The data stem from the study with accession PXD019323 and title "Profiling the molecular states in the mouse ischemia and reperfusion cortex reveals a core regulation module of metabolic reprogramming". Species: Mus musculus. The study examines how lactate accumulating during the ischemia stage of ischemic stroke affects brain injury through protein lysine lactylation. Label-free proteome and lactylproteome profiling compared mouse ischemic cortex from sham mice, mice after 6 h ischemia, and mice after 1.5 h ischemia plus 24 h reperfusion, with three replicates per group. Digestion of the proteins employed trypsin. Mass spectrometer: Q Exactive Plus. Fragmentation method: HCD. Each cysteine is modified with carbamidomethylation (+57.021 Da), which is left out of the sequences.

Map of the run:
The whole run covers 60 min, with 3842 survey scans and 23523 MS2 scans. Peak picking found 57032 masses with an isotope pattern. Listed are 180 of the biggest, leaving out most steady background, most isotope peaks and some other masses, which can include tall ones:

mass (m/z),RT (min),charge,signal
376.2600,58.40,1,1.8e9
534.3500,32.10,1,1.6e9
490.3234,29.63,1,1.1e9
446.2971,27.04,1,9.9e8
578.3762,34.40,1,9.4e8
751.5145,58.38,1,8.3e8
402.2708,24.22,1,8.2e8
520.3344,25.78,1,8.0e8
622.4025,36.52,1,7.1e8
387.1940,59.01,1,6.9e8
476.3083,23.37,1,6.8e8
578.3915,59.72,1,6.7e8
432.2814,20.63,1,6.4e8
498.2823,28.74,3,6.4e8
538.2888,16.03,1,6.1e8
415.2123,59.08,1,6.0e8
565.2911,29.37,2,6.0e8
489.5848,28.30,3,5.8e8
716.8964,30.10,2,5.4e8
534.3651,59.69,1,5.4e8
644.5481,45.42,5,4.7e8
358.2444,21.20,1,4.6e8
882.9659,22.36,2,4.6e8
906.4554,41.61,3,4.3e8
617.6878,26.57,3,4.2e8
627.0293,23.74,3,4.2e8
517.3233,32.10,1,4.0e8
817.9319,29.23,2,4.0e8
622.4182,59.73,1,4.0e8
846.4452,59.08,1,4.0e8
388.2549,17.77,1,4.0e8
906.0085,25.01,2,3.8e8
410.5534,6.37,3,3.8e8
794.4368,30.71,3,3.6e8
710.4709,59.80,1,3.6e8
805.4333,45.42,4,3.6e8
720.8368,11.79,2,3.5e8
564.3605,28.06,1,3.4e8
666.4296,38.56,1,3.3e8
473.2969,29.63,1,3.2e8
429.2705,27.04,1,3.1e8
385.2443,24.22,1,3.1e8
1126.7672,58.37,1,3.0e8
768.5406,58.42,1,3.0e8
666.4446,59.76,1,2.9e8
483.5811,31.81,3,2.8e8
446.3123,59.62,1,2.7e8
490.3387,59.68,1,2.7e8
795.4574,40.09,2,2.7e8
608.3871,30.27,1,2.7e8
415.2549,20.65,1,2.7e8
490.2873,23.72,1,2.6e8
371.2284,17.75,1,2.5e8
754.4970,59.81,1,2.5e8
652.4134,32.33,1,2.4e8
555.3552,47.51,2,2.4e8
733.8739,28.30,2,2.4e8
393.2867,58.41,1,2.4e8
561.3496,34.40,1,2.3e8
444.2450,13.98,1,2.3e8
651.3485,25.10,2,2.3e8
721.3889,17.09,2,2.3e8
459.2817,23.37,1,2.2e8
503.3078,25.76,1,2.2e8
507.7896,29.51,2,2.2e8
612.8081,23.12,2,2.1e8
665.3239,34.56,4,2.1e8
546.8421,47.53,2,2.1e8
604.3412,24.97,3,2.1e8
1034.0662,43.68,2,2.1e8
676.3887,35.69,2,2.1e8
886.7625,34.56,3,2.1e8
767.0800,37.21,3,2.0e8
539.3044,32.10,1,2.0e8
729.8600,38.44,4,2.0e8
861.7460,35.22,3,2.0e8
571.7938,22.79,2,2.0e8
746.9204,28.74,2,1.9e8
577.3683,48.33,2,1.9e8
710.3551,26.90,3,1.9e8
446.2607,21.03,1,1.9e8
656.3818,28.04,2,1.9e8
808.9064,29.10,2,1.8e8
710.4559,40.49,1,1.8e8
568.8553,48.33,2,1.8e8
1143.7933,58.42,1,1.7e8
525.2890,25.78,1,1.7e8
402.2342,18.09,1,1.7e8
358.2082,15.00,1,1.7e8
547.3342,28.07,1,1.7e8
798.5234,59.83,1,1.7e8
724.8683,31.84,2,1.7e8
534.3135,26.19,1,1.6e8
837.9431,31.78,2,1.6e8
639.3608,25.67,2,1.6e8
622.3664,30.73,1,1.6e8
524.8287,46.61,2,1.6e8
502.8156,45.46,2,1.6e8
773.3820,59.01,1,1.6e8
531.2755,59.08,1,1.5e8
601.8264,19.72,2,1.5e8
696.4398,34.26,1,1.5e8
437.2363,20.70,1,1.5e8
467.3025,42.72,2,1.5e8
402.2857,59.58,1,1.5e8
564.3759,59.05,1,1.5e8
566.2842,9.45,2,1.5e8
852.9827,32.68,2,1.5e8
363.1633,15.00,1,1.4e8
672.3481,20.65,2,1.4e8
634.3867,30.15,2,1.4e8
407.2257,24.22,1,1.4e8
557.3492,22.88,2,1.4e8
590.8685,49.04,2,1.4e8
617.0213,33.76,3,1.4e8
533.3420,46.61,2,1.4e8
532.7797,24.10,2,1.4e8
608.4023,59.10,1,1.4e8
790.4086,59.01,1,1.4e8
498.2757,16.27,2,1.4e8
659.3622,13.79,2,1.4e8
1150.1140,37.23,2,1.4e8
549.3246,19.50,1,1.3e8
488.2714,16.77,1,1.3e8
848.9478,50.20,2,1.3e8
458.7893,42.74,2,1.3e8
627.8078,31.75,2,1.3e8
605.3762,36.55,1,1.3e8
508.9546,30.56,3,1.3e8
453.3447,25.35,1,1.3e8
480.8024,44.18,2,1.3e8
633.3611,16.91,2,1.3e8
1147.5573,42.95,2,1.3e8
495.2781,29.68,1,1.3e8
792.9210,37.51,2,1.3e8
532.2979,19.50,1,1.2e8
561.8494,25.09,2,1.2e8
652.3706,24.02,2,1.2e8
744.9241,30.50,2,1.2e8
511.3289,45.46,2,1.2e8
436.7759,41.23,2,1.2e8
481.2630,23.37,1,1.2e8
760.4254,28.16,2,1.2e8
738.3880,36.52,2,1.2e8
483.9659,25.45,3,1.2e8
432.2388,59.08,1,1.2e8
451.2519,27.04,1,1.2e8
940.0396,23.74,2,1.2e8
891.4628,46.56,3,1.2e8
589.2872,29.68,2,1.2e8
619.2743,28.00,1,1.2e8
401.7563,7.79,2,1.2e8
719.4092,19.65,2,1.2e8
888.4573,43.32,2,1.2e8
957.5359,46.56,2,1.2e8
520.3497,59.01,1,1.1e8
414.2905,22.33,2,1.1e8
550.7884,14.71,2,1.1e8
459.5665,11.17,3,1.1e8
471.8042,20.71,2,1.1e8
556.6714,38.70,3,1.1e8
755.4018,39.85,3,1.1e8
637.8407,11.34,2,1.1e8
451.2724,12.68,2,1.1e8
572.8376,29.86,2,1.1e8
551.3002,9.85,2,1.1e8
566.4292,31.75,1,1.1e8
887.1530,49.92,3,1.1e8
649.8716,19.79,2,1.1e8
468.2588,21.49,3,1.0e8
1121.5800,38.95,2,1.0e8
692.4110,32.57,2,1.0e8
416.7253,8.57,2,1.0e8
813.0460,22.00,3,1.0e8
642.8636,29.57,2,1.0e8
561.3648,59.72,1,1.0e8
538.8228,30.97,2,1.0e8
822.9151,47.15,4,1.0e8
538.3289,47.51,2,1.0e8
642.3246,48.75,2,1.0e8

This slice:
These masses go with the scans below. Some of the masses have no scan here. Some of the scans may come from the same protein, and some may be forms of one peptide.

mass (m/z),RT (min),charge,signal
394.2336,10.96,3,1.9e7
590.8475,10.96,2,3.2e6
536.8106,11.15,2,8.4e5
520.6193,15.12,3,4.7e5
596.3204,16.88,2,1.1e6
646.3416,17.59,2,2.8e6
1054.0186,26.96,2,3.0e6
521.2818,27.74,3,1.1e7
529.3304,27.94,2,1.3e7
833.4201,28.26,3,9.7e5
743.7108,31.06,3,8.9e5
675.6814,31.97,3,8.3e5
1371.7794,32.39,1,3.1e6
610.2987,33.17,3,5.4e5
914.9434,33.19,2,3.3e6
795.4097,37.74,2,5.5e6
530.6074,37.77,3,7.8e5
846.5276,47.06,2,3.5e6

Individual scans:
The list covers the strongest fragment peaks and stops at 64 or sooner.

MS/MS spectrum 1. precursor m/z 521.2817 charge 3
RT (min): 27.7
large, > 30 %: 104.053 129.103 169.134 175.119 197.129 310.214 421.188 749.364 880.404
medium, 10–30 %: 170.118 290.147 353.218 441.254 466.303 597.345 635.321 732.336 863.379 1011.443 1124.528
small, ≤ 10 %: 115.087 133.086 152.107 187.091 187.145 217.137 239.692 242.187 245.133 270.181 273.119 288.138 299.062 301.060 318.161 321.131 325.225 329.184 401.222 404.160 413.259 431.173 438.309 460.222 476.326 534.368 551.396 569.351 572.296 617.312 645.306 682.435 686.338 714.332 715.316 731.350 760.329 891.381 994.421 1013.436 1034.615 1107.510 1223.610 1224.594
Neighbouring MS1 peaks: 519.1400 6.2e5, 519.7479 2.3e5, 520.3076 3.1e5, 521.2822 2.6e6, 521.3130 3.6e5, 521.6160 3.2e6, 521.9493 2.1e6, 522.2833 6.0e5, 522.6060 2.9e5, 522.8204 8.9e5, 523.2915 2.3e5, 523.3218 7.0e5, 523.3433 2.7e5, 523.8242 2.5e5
Fragment assignments:
m/z 104.05: Imm-M
m/z 169.13: PV-CO internal
m/z 175.12: y1
m/z 197.13: PV internal
m/z 217.14: LM-CO internal
m/z 242.19: b2
m/z 245.13: LM internal
m/z 273.12: y2-NH3
m/z 290.15: y2
m/z 310.21: PVL internal
m/z 318.16: y4++
m/z 325.23: KPV internal
m/z 329.18: NK(hib) internal
m/z 404.16: y3-NH3
m/z 421.19: y3
m/z 438.31: b4
m/z 441.25: PVLM internal
m/z 460.22: MNK(hib) internal
m/z 534.37: b5-NH3
m/z 551.40: b5
m/z 572.30: PVLMM internal
m/z 617.31: y4-H2O
m/z 635.32: y4
m/z 682.44: b6
m/z 686.34: PVLMMN internal
m/z 731.35: y5-H2O
m/z 732.34: y5-NH3
m/z 749.36: y5
m/z 863.38: y6-NH3
m/z 880.40: y6
m/z 994.42: y7-NH3
m/z 1011.44: y7
m/z 1107.51: y8-NH3
m/z 1124.53: y8
m/z 1223.61: y9
Hits:
  IKPVLMMNK(hib)MDR (prob. 0.90)
Protein: Elongation factor 2 (Eef2, P58252)

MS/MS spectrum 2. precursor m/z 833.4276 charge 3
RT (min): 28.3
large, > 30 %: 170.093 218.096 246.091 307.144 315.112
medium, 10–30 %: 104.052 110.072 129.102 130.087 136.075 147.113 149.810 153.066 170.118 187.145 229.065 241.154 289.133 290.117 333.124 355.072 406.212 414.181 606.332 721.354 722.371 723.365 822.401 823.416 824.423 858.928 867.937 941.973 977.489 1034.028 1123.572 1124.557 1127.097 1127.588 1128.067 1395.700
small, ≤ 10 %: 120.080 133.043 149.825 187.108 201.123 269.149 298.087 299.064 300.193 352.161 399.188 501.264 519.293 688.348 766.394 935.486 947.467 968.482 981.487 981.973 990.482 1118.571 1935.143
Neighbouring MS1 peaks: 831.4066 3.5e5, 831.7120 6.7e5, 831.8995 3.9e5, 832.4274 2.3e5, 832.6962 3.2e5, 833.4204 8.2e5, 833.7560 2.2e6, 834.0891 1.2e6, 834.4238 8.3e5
Fragment assignments:
m/z 104.05: Imm-M
m/z 110.07: Imm-H
m/z 129.10: y1-H2O
m/z 130.09: y1-NH3
m/z 133.04: Imm-C(cam)
m/z 147.11: y1
m/z 187.11: SV internal
m/z 201.12: SL internal
m/z 218.10: a2
m/z 229.07: b2-NH3
m/z 246.09: b2
m/z 289.13: y2-H2O
m/z 290.12: y2-NH3
m/z 300.19: SVI internal
m/z 307.14: y2
m/z 315.11: b3-H2O
m/z 333.12: b3
m/z 352.16: HVD internal
m/z 406.21: y3
m/z 414.18: b4-H2O
m/z 519.29: y4
m/z 606.33: y5
m/z 688.35: b12++
m/z 721.35: y6
m/z 766.39: y13++
m/z 822.40: y7
m/z 935.49: y8
m/z 941.97: y16++
m/z 968.48: y17-H2O++
m/z 977.49: y17++
m/z 981.49: b18-H2O++
m/z 981.97: b18-NH3++
m/z 990.48: b18++
m/z 1034.03: y18++
m/z 1118.57: y20-NH3++
m/z 1123.57: y10
m/z 1127.10: y20++
Hits:
  NMSVIAHVDHGK(hib)STLTDSLVCK (prob. 0.85)
Protein: Elongation factor 2 (Eef2, P58252)

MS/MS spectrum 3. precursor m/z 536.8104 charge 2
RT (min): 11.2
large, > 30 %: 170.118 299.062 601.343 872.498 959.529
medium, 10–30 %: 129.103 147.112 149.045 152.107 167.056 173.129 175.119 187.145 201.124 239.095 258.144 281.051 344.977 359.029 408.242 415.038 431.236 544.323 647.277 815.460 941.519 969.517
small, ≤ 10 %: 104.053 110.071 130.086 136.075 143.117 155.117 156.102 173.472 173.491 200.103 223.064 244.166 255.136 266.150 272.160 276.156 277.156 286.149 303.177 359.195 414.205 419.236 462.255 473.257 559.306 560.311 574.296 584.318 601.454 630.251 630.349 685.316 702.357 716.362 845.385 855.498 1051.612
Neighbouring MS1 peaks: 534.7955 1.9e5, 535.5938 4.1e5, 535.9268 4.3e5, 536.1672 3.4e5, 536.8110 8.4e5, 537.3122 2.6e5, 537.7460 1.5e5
Fragment assignments:
m/z 173.13: a2
m/z 175.12: y1
m/z 201.12: b2
m/z 244.17: GK(hib)-CO internal
m/z 258.14: b3
m/z 272.16: GK(hib) internal
m/z 286.15: y2-NH3
m/z 303.18: y2
m/z 359.20: SGK(hib) internal
m/z 408.24: y6++
m/z 414.21: y3-NH3
m/z 431.24: y3
m/z 544.32: y4
m/z 584.32: y5-NH3
m/z 601.34: y5
m/z 872.50: y7
m/z 941.52: y8-H2O
m/z 959.53: y8
Hits:
  LSGK(hib)GLQQR (prob. 0.90)
Protein: FERM, ARHGEF and pleckstrin domain-containing protein 1 (Farp1, F8VPU2)

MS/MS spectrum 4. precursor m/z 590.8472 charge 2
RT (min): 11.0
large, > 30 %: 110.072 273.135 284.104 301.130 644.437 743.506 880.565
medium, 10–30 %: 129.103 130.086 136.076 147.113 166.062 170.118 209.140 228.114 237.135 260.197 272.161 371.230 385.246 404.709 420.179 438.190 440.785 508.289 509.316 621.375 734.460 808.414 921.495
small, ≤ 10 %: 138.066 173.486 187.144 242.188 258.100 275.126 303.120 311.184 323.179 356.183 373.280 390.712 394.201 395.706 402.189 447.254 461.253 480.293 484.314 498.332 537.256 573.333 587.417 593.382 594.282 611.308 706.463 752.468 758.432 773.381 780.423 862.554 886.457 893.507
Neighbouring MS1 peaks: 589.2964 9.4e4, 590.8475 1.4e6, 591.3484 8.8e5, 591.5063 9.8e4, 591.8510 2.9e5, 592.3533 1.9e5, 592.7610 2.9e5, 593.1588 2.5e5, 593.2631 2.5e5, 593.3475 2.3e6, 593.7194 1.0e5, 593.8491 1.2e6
Fragment assignments:
m/z 110.07: Imm-H
m/z 129.10: y1-H2O
m/z 130.09: y1-NH3
m/z 136.08: Imm-Y
m/z 147.11: y1
m/z 209.14: HV-CO internal
m/z 237.14: HV internal
m/z 242.19: y2-H2O
m/z 260.20: y2
m/z 272.16: GK(hib) internal
m/z 273.14: a2
m/z 275.13: HH internal
m/z 301.13: b2
m/z 371.23: VGK(hib) internal
m/z 373.28: y3
m/z 385.25: GK(hib)L internal
m/z 395.71: b6-H2O++
m/z 404.71: b6++
m/z 420.18: b3-H2O
m/z 438.19: b3
m/z 440.79: y7++
m/z 461.25: b7++
m/z 484.31: VGK(hib)L internal
m/z 498.33: GK(hib)LL internal
m/z 508.29: HVGK(hib) internal
m/z 509.32: y8++
m/z 537.26: b4
m/z 587.42: y4
m/z 594.28: b5
m/z 644.44: y5
m/z 743.51: y6
m/z 780.42: a6
m/z 808.41: b6
m/z 880.57: y7
m/z 893.51: a7
m/z 921.50: b7
Hits:
  YHHVGK(hib)LLK (prob. 0.90)
Protein: Membrane-associated progesterone receptor component 1 (Pgrmc1, O55022)

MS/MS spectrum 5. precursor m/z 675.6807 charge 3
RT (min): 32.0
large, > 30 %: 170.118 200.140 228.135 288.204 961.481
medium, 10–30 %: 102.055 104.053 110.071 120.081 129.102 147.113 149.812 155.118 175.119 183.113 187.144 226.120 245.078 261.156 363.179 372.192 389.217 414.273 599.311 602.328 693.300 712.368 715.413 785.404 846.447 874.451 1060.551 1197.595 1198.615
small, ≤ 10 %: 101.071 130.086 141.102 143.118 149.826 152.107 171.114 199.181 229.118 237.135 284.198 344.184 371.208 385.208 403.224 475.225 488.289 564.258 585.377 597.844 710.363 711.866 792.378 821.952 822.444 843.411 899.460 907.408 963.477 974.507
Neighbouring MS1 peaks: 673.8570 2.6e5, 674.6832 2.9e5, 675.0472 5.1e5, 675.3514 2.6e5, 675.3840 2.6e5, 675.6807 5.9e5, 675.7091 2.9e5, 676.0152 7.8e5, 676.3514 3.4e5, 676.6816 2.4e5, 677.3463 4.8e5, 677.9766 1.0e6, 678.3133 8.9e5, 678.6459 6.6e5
Fragment assignments:
m/z 101.07: Imm-Q
m/z 110.07: Imm-H
m/z 120.08: Imm-F
m/z 175.12: y1
m/z 200.14: a2
m/z 226.12: PQ internal
m/z 228.14: b2
m/z 229.12: LD internal
m/z 237.14: HV internal
m/z 288.20: y2
m/z 363.18: PQH internal
m/z 403.22: y3
m/z 599.31: y9++
m/z 711.87: y11++
m/z 712.37: y11++ isotope
m/z 785.40: y12++
m/z 874.45: y6
m/z 899.46: y14++
m/z 961.48: y7
m/z 1060.55: y8
m/z 1197.60: y9
Hits:
  NILDFPQHVSPCK(hib)DIR (prob. 0.85)
Protein: Thimet oligopeptidase (Thop1, Q8C1A5)

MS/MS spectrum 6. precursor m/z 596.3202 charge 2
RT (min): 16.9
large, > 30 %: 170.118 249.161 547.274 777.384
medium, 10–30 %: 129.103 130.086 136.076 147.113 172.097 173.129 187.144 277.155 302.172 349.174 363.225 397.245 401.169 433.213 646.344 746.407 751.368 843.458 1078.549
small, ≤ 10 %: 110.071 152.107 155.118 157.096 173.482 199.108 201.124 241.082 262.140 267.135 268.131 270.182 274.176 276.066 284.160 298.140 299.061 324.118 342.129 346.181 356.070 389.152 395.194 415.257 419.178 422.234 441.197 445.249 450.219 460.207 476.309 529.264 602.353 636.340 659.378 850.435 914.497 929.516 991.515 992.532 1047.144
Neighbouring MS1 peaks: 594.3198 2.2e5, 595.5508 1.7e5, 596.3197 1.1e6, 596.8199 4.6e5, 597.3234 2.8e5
Fragment assignments:
m/z 129.10: y1-H2O
m/z 130.09: y1-NH3
m/z 147.11: y1
m/z 173.13: a2
m/z 199.11: PT internal
m/z 201.12: b2
m/z 262.14: y2
m/z 274.18: SK(hib)-CO internal
m/z 284.16: SK(hib)-H2O internal
m/z 302.17: SK(hib) internal
m/z 346.18: K(hib)M internal
m/z 349.17: y3
m/z 397.25: b3-H2O
m/z 401.17: PTSD internal
m/z 415.26: b3
m/z 422.23: b7++
m/z 433.21: SK(hib)M internal
m/z 445.25: K(hib)MV internal
m/z 450.22: y4
m/z 529.26: b4-NH3
m/z 547.27: y5
m/z 646.34: y6
m/z 777.38: y7
m/z 843.46: b7
m/z 991.52: y8
m/z 1078.55: y9
Hits:
  ISK(hib)MVPTSDK (prob. 0.90)
Protein: Elongation factor 2 (Eef2, P58252)

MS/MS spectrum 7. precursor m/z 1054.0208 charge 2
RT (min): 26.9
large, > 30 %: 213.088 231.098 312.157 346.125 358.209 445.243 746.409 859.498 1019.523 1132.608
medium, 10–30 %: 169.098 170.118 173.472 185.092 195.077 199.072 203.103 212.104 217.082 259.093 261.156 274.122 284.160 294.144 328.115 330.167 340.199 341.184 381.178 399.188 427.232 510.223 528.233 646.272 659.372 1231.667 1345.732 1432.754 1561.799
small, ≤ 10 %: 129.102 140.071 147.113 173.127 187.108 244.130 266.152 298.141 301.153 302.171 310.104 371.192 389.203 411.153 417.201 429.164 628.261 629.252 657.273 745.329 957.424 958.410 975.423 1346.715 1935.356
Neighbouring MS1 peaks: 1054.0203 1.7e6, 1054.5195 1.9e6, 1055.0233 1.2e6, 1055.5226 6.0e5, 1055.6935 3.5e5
Fragment assignments:
m/z 129.10: y1-H2O
m/z 147.11: y1
m/z 169.10: VS-H2O internal
m/z 185.09: SP internal
m/z 187.11: VS internal
m/z 199.07: SE-H2O internal
m/z 203.10: a2
m/z 212.10: PN internal
m/z 213.09: b2-H2O
m/z 217.08: SE internal
m/z 231.10: b2
m/z 244.13: y2-NH3
m/z 259.09: EE internal
m/z 261.16: y2
m/z 274.12: LC internal
m/z 301.15: SNV internal
m/z 302.17: a3
m/z 312.16: b3-H2O
m/z 328.12: SEE-H2O internal
m/z 330.17: b3
m/z 340.20: y3-H2O
m/z 341.18: y3-NH3
m/z 346.13: SEE internal
m/z 358.21: y3
m/z 389.20: a4
m/z 399.19: b4-H2O
m/z 417.20: b4
m/z 427.23: y4-H2O
m/z 445.24: y4
m/z 528.23: b5-H2O
m/z 657.27: b6-H2O
m/z 659.37: y5
m/z 746.41: y6
m/z 859.50: y7
m/z 957.42: b9-H2O
m/z 958.41: b9-NH3
m/z 975.42: b9
m/z 1019.52: y8
m/z 1132.61: y9
m/z 1231.67: y10
m/z 1345.73: y11
m/z 1432.75: y12
m/z 1561.80: y13
Hits:
  ETVSEESNVLCLSK(hib)SPNK (prob. 0.90)
Protein: Elongation factor 2 (Eef2, P58252)

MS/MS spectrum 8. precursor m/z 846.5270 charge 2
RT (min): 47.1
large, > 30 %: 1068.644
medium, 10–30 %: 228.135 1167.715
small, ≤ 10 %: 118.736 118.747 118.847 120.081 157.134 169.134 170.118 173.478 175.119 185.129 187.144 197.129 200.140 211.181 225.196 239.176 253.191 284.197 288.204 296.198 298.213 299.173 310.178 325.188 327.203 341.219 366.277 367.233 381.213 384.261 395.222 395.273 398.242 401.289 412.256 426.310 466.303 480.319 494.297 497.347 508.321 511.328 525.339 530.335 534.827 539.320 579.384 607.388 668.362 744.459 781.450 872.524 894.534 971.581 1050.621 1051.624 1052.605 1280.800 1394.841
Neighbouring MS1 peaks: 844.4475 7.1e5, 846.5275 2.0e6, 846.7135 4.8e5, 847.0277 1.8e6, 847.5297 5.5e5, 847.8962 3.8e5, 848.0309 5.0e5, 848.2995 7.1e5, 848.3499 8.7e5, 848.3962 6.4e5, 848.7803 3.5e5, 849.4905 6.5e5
Fragment assignments:
m/z 157.13: a2
m/z 169.13: VP-CO internal
m/z 175.12: y1
m/z 185.13: b2
m/z 197.13: VP internal
m/z 200.14: LN-CO internal
m/z 228.14: LN internal
m/z 288.20: y2
m/z 296.20: VPV internal
m/z 298.21: b3
m/z 325.19: PVQ internal
m/z 327.20: NLV internal
m/z 341.22: LLN internal
m/z 384.26: y3-NH3
m/z 401.29: y3
m/z 412.26: b4
m/z 497.35: a5
m/z 508.32: b5-NH3
m/z 525.34: b5
m/z 530.34: y4
m/z 534.83: y8++
m/z 539.32: PVQK(hib) internal
m/z 607.39: b6-NH3
m/z 668.36: PVQK(hib)E internal
m/z 744.46: y5
m/z 781.45: PVQK(hib)EL internal
m/z 872.52: y6
m/z 971.58: y7
m/z 1050.62: y8-H2O
m/z 1051.62: y8-NH3
m/z 1068.64: y8
m/z 1167.72: y9
m/z 1280.80: y10
m/z 1394.84: y11
Hits:
  ALLNLVPVQK(hib)ELLR (prob. 0.90)
Protein: Band 3 anion transport protein (Slc4a1, P04919)

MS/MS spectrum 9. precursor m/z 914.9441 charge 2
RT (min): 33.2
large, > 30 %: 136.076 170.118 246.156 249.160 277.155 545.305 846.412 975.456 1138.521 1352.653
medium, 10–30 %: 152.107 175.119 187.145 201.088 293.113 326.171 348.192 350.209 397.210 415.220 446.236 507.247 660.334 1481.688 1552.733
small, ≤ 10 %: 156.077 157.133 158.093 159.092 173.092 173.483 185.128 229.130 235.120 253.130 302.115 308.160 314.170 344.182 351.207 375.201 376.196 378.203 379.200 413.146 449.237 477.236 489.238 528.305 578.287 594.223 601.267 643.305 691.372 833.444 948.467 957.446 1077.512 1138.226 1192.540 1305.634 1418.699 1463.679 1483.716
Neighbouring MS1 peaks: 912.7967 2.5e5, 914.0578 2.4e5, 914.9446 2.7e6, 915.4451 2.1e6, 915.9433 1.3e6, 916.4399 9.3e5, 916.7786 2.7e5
Fragment assignments:
m/z 136.08: Imm-Y
m/z 157.13: LA-CO internal
m/z 158.09: y1-NH3
m/z 159.09: Imm-W
m/z 173.09: AE-CO internal
m/z 175.12: y1
m/z 185.13: LA internal
m/z 201.09: AE internal
m/z 229.13: y2-NH3
m/z 246.16: y2
m/z 249.16: a2
m/z 277.16: b2
m/z 293.11: YE internal
m/z 302.12: WD internal
m/z 314.17: LAE internal
m/z 326.17: EK(hib)-H2O internal
m/z 344.18: EK(hib) internal
m/z 348.19: b3
m/z 350.21: K(hib)Y-CO internal
m/z 375.20: y3
m/z 378.20: K(hib)Y internal
m/z 397.21: AEK(hib)-H2O internal
m/z 415.22: AEK(hib) internal
m/z 446.24: y4
m/z 449.24: a4
m/z 477.24: b4
m/z 489.24: EK(hib)Y-H2O internal
m/z 507.25: EK(hib)Y internal
m/z 528.31: LAEK(hib) internal
m/z 545.31: y5
m/z 578.29: AEK(hib)Y internal
m/z 594.22: YEWD internal
m/z 643.31: y6-NH3
m/z 660.33: y6
m/z 691.37: b5
m/z 846.41: y7
m/z 957.45: y8-H2O
m/z 975.46: y8
m/z 1138.52: y9
m/z 1352.65: y10
m/z 1463.68: y11-H2O
m/z 1481.69: y11
m/z 1552.73: y12
Hits:
  YLAEK(hib)YEWDVAEAR (prob. 0.90)
Protein: Elongation factor 2 (Eef2, P58252)

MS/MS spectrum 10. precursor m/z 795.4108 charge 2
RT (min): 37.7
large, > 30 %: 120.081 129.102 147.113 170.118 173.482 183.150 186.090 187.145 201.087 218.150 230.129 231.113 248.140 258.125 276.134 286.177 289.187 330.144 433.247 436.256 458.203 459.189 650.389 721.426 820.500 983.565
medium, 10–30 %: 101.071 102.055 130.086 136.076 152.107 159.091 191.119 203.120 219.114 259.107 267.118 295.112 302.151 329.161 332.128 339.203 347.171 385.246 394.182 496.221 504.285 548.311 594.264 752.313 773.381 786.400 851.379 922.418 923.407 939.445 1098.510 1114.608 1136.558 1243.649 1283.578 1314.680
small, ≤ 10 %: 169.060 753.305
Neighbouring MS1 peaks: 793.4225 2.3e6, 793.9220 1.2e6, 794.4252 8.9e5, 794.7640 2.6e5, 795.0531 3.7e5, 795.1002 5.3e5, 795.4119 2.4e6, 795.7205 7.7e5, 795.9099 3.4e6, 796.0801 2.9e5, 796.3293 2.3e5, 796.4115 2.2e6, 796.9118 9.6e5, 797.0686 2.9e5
Fragment assignments:
m/z 101.07: a1
m/z 102.06: Imm-E
m/z 120.08: Imm-F
m/z 129.10: y1-H2O
m/z 130.09: y1-NH3
m/z 136.08: Imm-Y
m/z 147.11: y1
m/z 191.12: FA-CO internal
m/z 201.09: AE internal
m/z 218.15: y2
m/z 219.11: FA internal
m/z 248.14: a2
m/z 258.13: b2-H2O
m/z 259.11: b2-NH3
m/z 267.12: MY-CO internal
m/z 276.13: b2
m/z 286.18: AK(hib) internal
m/z 289.19: y3
m/z 295.11: MY internal
m/z 329.16: b3-H2O
m/z 330.14: b3-NH3
m/z 332.13: AEM internal
m/z 347.17: b3
m/z 385.25: VAK(hib) internal
m/z 394.18: MYV internal
m/z 433.25: AK(hib)F internal
m/z 436.26: y4
m/z 458.20: b4-H2O
m/z 459.19: b4-NH3
m/z 504.29: AK(hib)FA internal
m/z 548.31: YVAK(hib) internal
m/z 650.39: y5
m/z 721.43: y6
m/z 752.31: b6-H2O
m/z 753.31: b6-NH3
m/z 786.40: parent-H2O++
m/z 820.50: y7
m/z 851.38: b7-H2O
m/z 922.42: b8-H2O
m/z 923.41: b8-NH3
m/z 983.57: y8
m/z 1114.61: y9
m/z 1136.56: b9-H2O
m/z 1243.65: y10
m/z 1314.68: y11
Hits:
  QFAEMYVAK(hib)FAAK (prob. 0.90)
Protein: Elongation factor 2 (Eef2, P58252)

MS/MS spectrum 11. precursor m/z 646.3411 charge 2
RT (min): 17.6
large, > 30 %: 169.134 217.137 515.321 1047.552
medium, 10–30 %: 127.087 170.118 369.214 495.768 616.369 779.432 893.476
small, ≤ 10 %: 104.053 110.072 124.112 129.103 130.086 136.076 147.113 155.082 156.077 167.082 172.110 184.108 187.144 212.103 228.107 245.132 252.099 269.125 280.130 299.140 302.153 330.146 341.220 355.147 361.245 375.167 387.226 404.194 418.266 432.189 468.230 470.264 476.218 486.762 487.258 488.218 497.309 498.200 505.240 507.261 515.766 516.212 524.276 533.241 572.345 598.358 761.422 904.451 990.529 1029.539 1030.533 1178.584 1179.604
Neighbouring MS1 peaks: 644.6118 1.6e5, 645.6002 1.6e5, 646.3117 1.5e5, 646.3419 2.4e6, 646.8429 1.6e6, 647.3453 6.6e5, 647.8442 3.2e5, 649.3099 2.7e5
Fragment assignments:
m/z 104.05: Imm-M
m/z 127.09: GP-CO internal
m/z 129.10: y1-H2O
m/z 130.09: y1-NH3
m/z 136.08: Imm-Y
m/z 147.11: y1
m/z 155.08: GP internal
m/z 184.11: PN-CO internal
m/z 212.10: PN internal
m/z 217.14: a2
m/z 245.13: b2
m/z 269.13: GPN internal
m/z 302.15: b3
m/z 361.25: y2
m/z 369.21: PGK(hib) internal
m/z 375.17: PNY internal
m/z 418.27: y3
m/z 432.19: GPNY internal
m/z 470.26: TPGK(hib) internal
m/z 476.22: PNYT internal
m/z 486.76: y8-H2O++
m/z 487.26: y8-NH3++
m/z 495.77: y8++
m/z 497.31: y4-H2O
m/z 515.32: y4
m/z 515.77: y9-NH3++
m/z 524.28: y9++
m/z 598.36: y5-H2O
m/z 616.37: y5
m/z 761.42: y6-H2O
m/z 779.43: y6
m/z 893.48: y7
m/z 990.53: y8
m/z 1029.54: y9-H2O
m/z 1030.53: y9-H2O isotope
m/z 1047.55: y9
m/z 1178.58: y10
Hits:
  IMGPNYTPGK(hib)K (prob. 0.90)
Protein: Elongation factor 2 (Eef2, P58252)

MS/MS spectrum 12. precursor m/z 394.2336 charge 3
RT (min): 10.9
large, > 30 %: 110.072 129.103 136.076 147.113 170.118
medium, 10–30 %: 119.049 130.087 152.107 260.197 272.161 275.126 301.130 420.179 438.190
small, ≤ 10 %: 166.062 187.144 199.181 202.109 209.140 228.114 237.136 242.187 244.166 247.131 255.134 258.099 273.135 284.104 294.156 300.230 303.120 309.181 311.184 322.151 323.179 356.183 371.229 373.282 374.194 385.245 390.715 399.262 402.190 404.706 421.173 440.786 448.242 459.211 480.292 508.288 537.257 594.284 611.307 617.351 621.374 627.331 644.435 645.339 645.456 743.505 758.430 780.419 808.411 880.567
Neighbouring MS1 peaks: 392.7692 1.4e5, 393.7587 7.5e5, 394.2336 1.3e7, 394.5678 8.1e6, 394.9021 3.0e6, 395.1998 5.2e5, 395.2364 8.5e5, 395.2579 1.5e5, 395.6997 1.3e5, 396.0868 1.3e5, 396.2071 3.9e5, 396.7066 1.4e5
Same neutral mass as scan 4, at another charge and at about the same time. Shared peaks include scan 4's b6++, y1, y2, y3, y5, y6, y7 and y7++.
Fragment assignments:
m/z 110.07: Imm-H
m/z 129.10: y1-H2O
m/z 130.09: y1-NH3
m/z 136.08: Imm-Y
m/z 147.11: y1
m/z 187.14: y3++
m/z 209.14: HV-CO internal
m/z 237.14: HV internal
m/z 242.19: y2-H2O
m/z 244.17: GK(hib)-CO internal
m/z 247.13: HH-CO internal
m/z 260.20: y2
m/z 272.16: GK(hib) internal
m/z 273.14: a2
m/z 275.13: HH internal
m/z 294.16: HVG internal
m/z 301.13: b2
m/z 371.23: VGK(hib) internal
m/z 373.28: y3
m/z 374.19: HHV internal
m/z 385.25: GK(hib)L internal
m/z 404.71: b6++
m/z 420.18: b3-H2O
m/z 438.19: b3
m/z 440.79: y7++
m/z 508.29: HVGK(hib) internal
m/z 537.26: b4
m/z 594.28: b5
m/z 644.44: y5
m/z 743.51: y6
m/z 780.42: a6
m/z 808.41: b6
m/z 880.57: y7
Hits:
  YHHVGK(hib)LLK (prob. 0.90)
Protein: Membrane-associated progesterone receptor component 1 (Pgrmc1, O55022)

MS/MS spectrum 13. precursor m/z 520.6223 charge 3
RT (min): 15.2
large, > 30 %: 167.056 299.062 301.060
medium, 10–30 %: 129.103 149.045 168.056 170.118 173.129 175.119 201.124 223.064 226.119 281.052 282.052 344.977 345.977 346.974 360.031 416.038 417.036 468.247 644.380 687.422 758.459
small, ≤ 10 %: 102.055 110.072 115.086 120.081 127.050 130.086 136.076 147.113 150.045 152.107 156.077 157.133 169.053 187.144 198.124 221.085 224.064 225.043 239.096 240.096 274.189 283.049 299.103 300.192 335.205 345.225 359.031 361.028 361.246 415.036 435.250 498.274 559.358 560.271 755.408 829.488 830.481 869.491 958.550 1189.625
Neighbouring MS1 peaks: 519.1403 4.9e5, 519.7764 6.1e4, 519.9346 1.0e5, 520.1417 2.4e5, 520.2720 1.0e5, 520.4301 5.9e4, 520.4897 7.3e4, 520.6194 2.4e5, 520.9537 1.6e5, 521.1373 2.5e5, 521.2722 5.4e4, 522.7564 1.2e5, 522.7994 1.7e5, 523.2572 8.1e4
Fragment assignments:
m/z 102.06: Imm-E
m/z 173.13: a2
m/z 175.12: y1
m/z 201.12: b2
m/z 274.19: y2
m/z 300.19: b3
m/z 345.23: y3
m/z 559.36: y4
m/z 687.42: y5
m/z 758.46: y6
m/z 829.49: y7
m/z 1189.63: y11
Hits:
  TVVAGSSEAAQK(hib)AVR (prob. 0.40)
Protein: Putative hydrolase DDAH2 (Ddah2, Q99LD8), if the peptide is right

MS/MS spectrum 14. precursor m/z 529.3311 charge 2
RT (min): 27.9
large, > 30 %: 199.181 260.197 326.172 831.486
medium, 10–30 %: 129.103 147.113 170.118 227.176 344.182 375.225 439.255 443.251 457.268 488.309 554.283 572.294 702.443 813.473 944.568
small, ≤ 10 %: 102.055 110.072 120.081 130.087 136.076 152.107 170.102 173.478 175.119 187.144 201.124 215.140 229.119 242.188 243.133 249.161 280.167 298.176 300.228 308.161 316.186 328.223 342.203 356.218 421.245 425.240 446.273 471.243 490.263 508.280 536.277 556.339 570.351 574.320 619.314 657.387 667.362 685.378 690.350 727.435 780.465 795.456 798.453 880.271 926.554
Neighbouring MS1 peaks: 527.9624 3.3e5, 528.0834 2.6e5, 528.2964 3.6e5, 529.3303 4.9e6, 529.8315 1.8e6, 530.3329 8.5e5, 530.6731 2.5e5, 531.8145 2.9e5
Fragment assignments:
m/z 102.06: Imm-E
m/z 129.10: y1-H2O
m/z 130.09: y1-NH3
m/z 147.11: y1
m/z 199.18: a2
m/z 201.12: LD-CO internal
m/z 215.14: IE-CO internal
m/z 227.18: b2
m/z 229.12: LD internal
m/z 242.19: y2-H2O
m/z 243.13: IE internal
m/z 260.20: y2
m/z 316.19: EK(hib)-CO internal
m/z 326.17: EK(hib)-H2O internal
m/z 328.22: a3
m/z 342.20: LDI internal
m/z 344.18: EK(hib) internal
m/z 356.22: b3
m/z 375.23: y3
m/z 439.26: IEK(hib)-H2O internal
m/z 443.25: K(hib)LD internal
m/z 457.27: IEK(hib) internal
m/z 488.31: y4
m/z 556.34: K(hib)LDI internal
m/z 570.35: b4
m/z 572.29: EK(hib)LD internal
m/z 702.44: y5
m/z 813.47: y6-H2O
m/z 831.49: y6
m/z 926.55: y7-H2O
m/z 944.57: y7
Hits:
  LIEK(hib)LDIK (prob. 0.90)
Protein: Elongation factor 2 (Eef2, P58252)

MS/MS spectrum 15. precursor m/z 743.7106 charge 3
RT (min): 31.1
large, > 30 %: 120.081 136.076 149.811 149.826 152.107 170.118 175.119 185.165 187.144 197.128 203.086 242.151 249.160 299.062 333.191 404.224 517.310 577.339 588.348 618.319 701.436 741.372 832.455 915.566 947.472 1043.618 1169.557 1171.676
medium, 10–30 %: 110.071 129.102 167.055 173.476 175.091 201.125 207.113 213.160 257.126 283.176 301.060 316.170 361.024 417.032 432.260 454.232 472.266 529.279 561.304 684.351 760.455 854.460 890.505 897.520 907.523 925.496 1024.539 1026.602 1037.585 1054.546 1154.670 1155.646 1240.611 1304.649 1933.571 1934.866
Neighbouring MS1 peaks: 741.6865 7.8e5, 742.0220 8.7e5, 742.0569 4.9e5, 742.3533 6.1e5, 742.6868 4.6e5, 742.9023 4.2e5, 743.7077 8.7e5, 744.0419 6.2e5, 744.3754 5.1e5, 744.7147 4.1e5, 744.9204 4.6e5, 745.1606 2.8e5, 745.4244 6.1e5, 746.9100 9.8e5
Fragment assignments:
m/z 120.08: Imm-F
m/z 175.12: y1
m/z 242.15: GLA internal
m/z 316.17: y3-NH3
m/z 333.19: y3
m/z 432.26: y4
m/z 454.23: PDGLA internal
m/z 472.27: b4
m/z 561.30: y5
m/z 618.32: y6
m/z 684.35: b6
m/z 741.37: b7
m/z 832.46: y7
m/z 854.46: b8
m/z 925.50: b9
m/z 947.47: y8
m/z 1054.55: b10
m/z 1169.56: b11
m/z 1304.65: y11
Hits:
  ARPFPDGLAEDIDK(hib)GEVSAR (prob. 0.90)
Protein: Elongation factor 2 (Eef2, P58252)

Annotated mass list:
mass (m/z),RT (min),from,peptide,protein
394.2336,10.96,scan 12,YHHVGK(hib)LLK,Pgrmc1
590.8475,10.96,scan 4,YHHVGK(hib)LLK,Pgrmc1
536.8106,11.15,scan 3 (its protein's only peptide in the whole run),LSGK(hib)GLQQR,Farp1 (rests on one peptide)
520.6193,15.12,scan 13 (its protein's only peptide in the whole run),TVVAGSSEAAQK(hib)AVR (only a guess),"Ddah2, if the peptide is right (rests on one peptide)"
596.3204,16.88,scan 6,ISK(hib)MVPTSDK,Eef2
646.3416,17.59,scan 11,IMGPNYTPGK(hib)K,Eef2
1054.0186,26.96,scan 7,ETVSEESNVLCLSK(hib)SPNK,Eef2
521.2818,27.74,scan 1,IKPVLMMNK(hib)MDR,Eef2
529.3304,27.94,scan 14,LIEK(hib)LDIK,Eef2
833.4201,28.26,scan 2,NMSVIAHVDHGK(hib)STLTDSLVCK,Eef2
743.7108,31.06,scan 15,ARPFPDGLAEDIDK(hib)GEVSAR,Eef2
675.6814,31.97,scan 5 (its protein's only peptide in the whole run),NILDFPQHVSPCK(hib)DIR,Thop1 (rests on one peptide)
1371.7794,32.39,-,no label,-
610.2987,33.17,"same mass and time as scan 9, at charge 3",YLAEK(hib)YEWDVAEAR,Eef2
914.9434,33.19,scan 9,YLAEK(hib)YEWDVAEAR,Eef2
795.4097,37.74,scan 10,QFAEMYVAK(hib)FAAK,Eef2
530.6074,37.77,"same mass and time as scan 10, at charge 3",QFAEMYVAK(hib)FAAK,Eef2
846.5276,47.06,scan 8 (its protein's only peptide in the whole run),ALLNLVPVQK(hib)ELLR,Slc4a1 (rests on one peptide)

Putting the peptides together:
- Scans 1, 2, 6, 7, 9, 10, 11, 14 and 15: 9 peptides of Elongation factor 2 (Eef2, P58252). These scans cover residues 21-42, 151-162, 227-239, 315-322, 398-407, 429-439, 581-598, 606-625 and 634-647 of its 858 residues.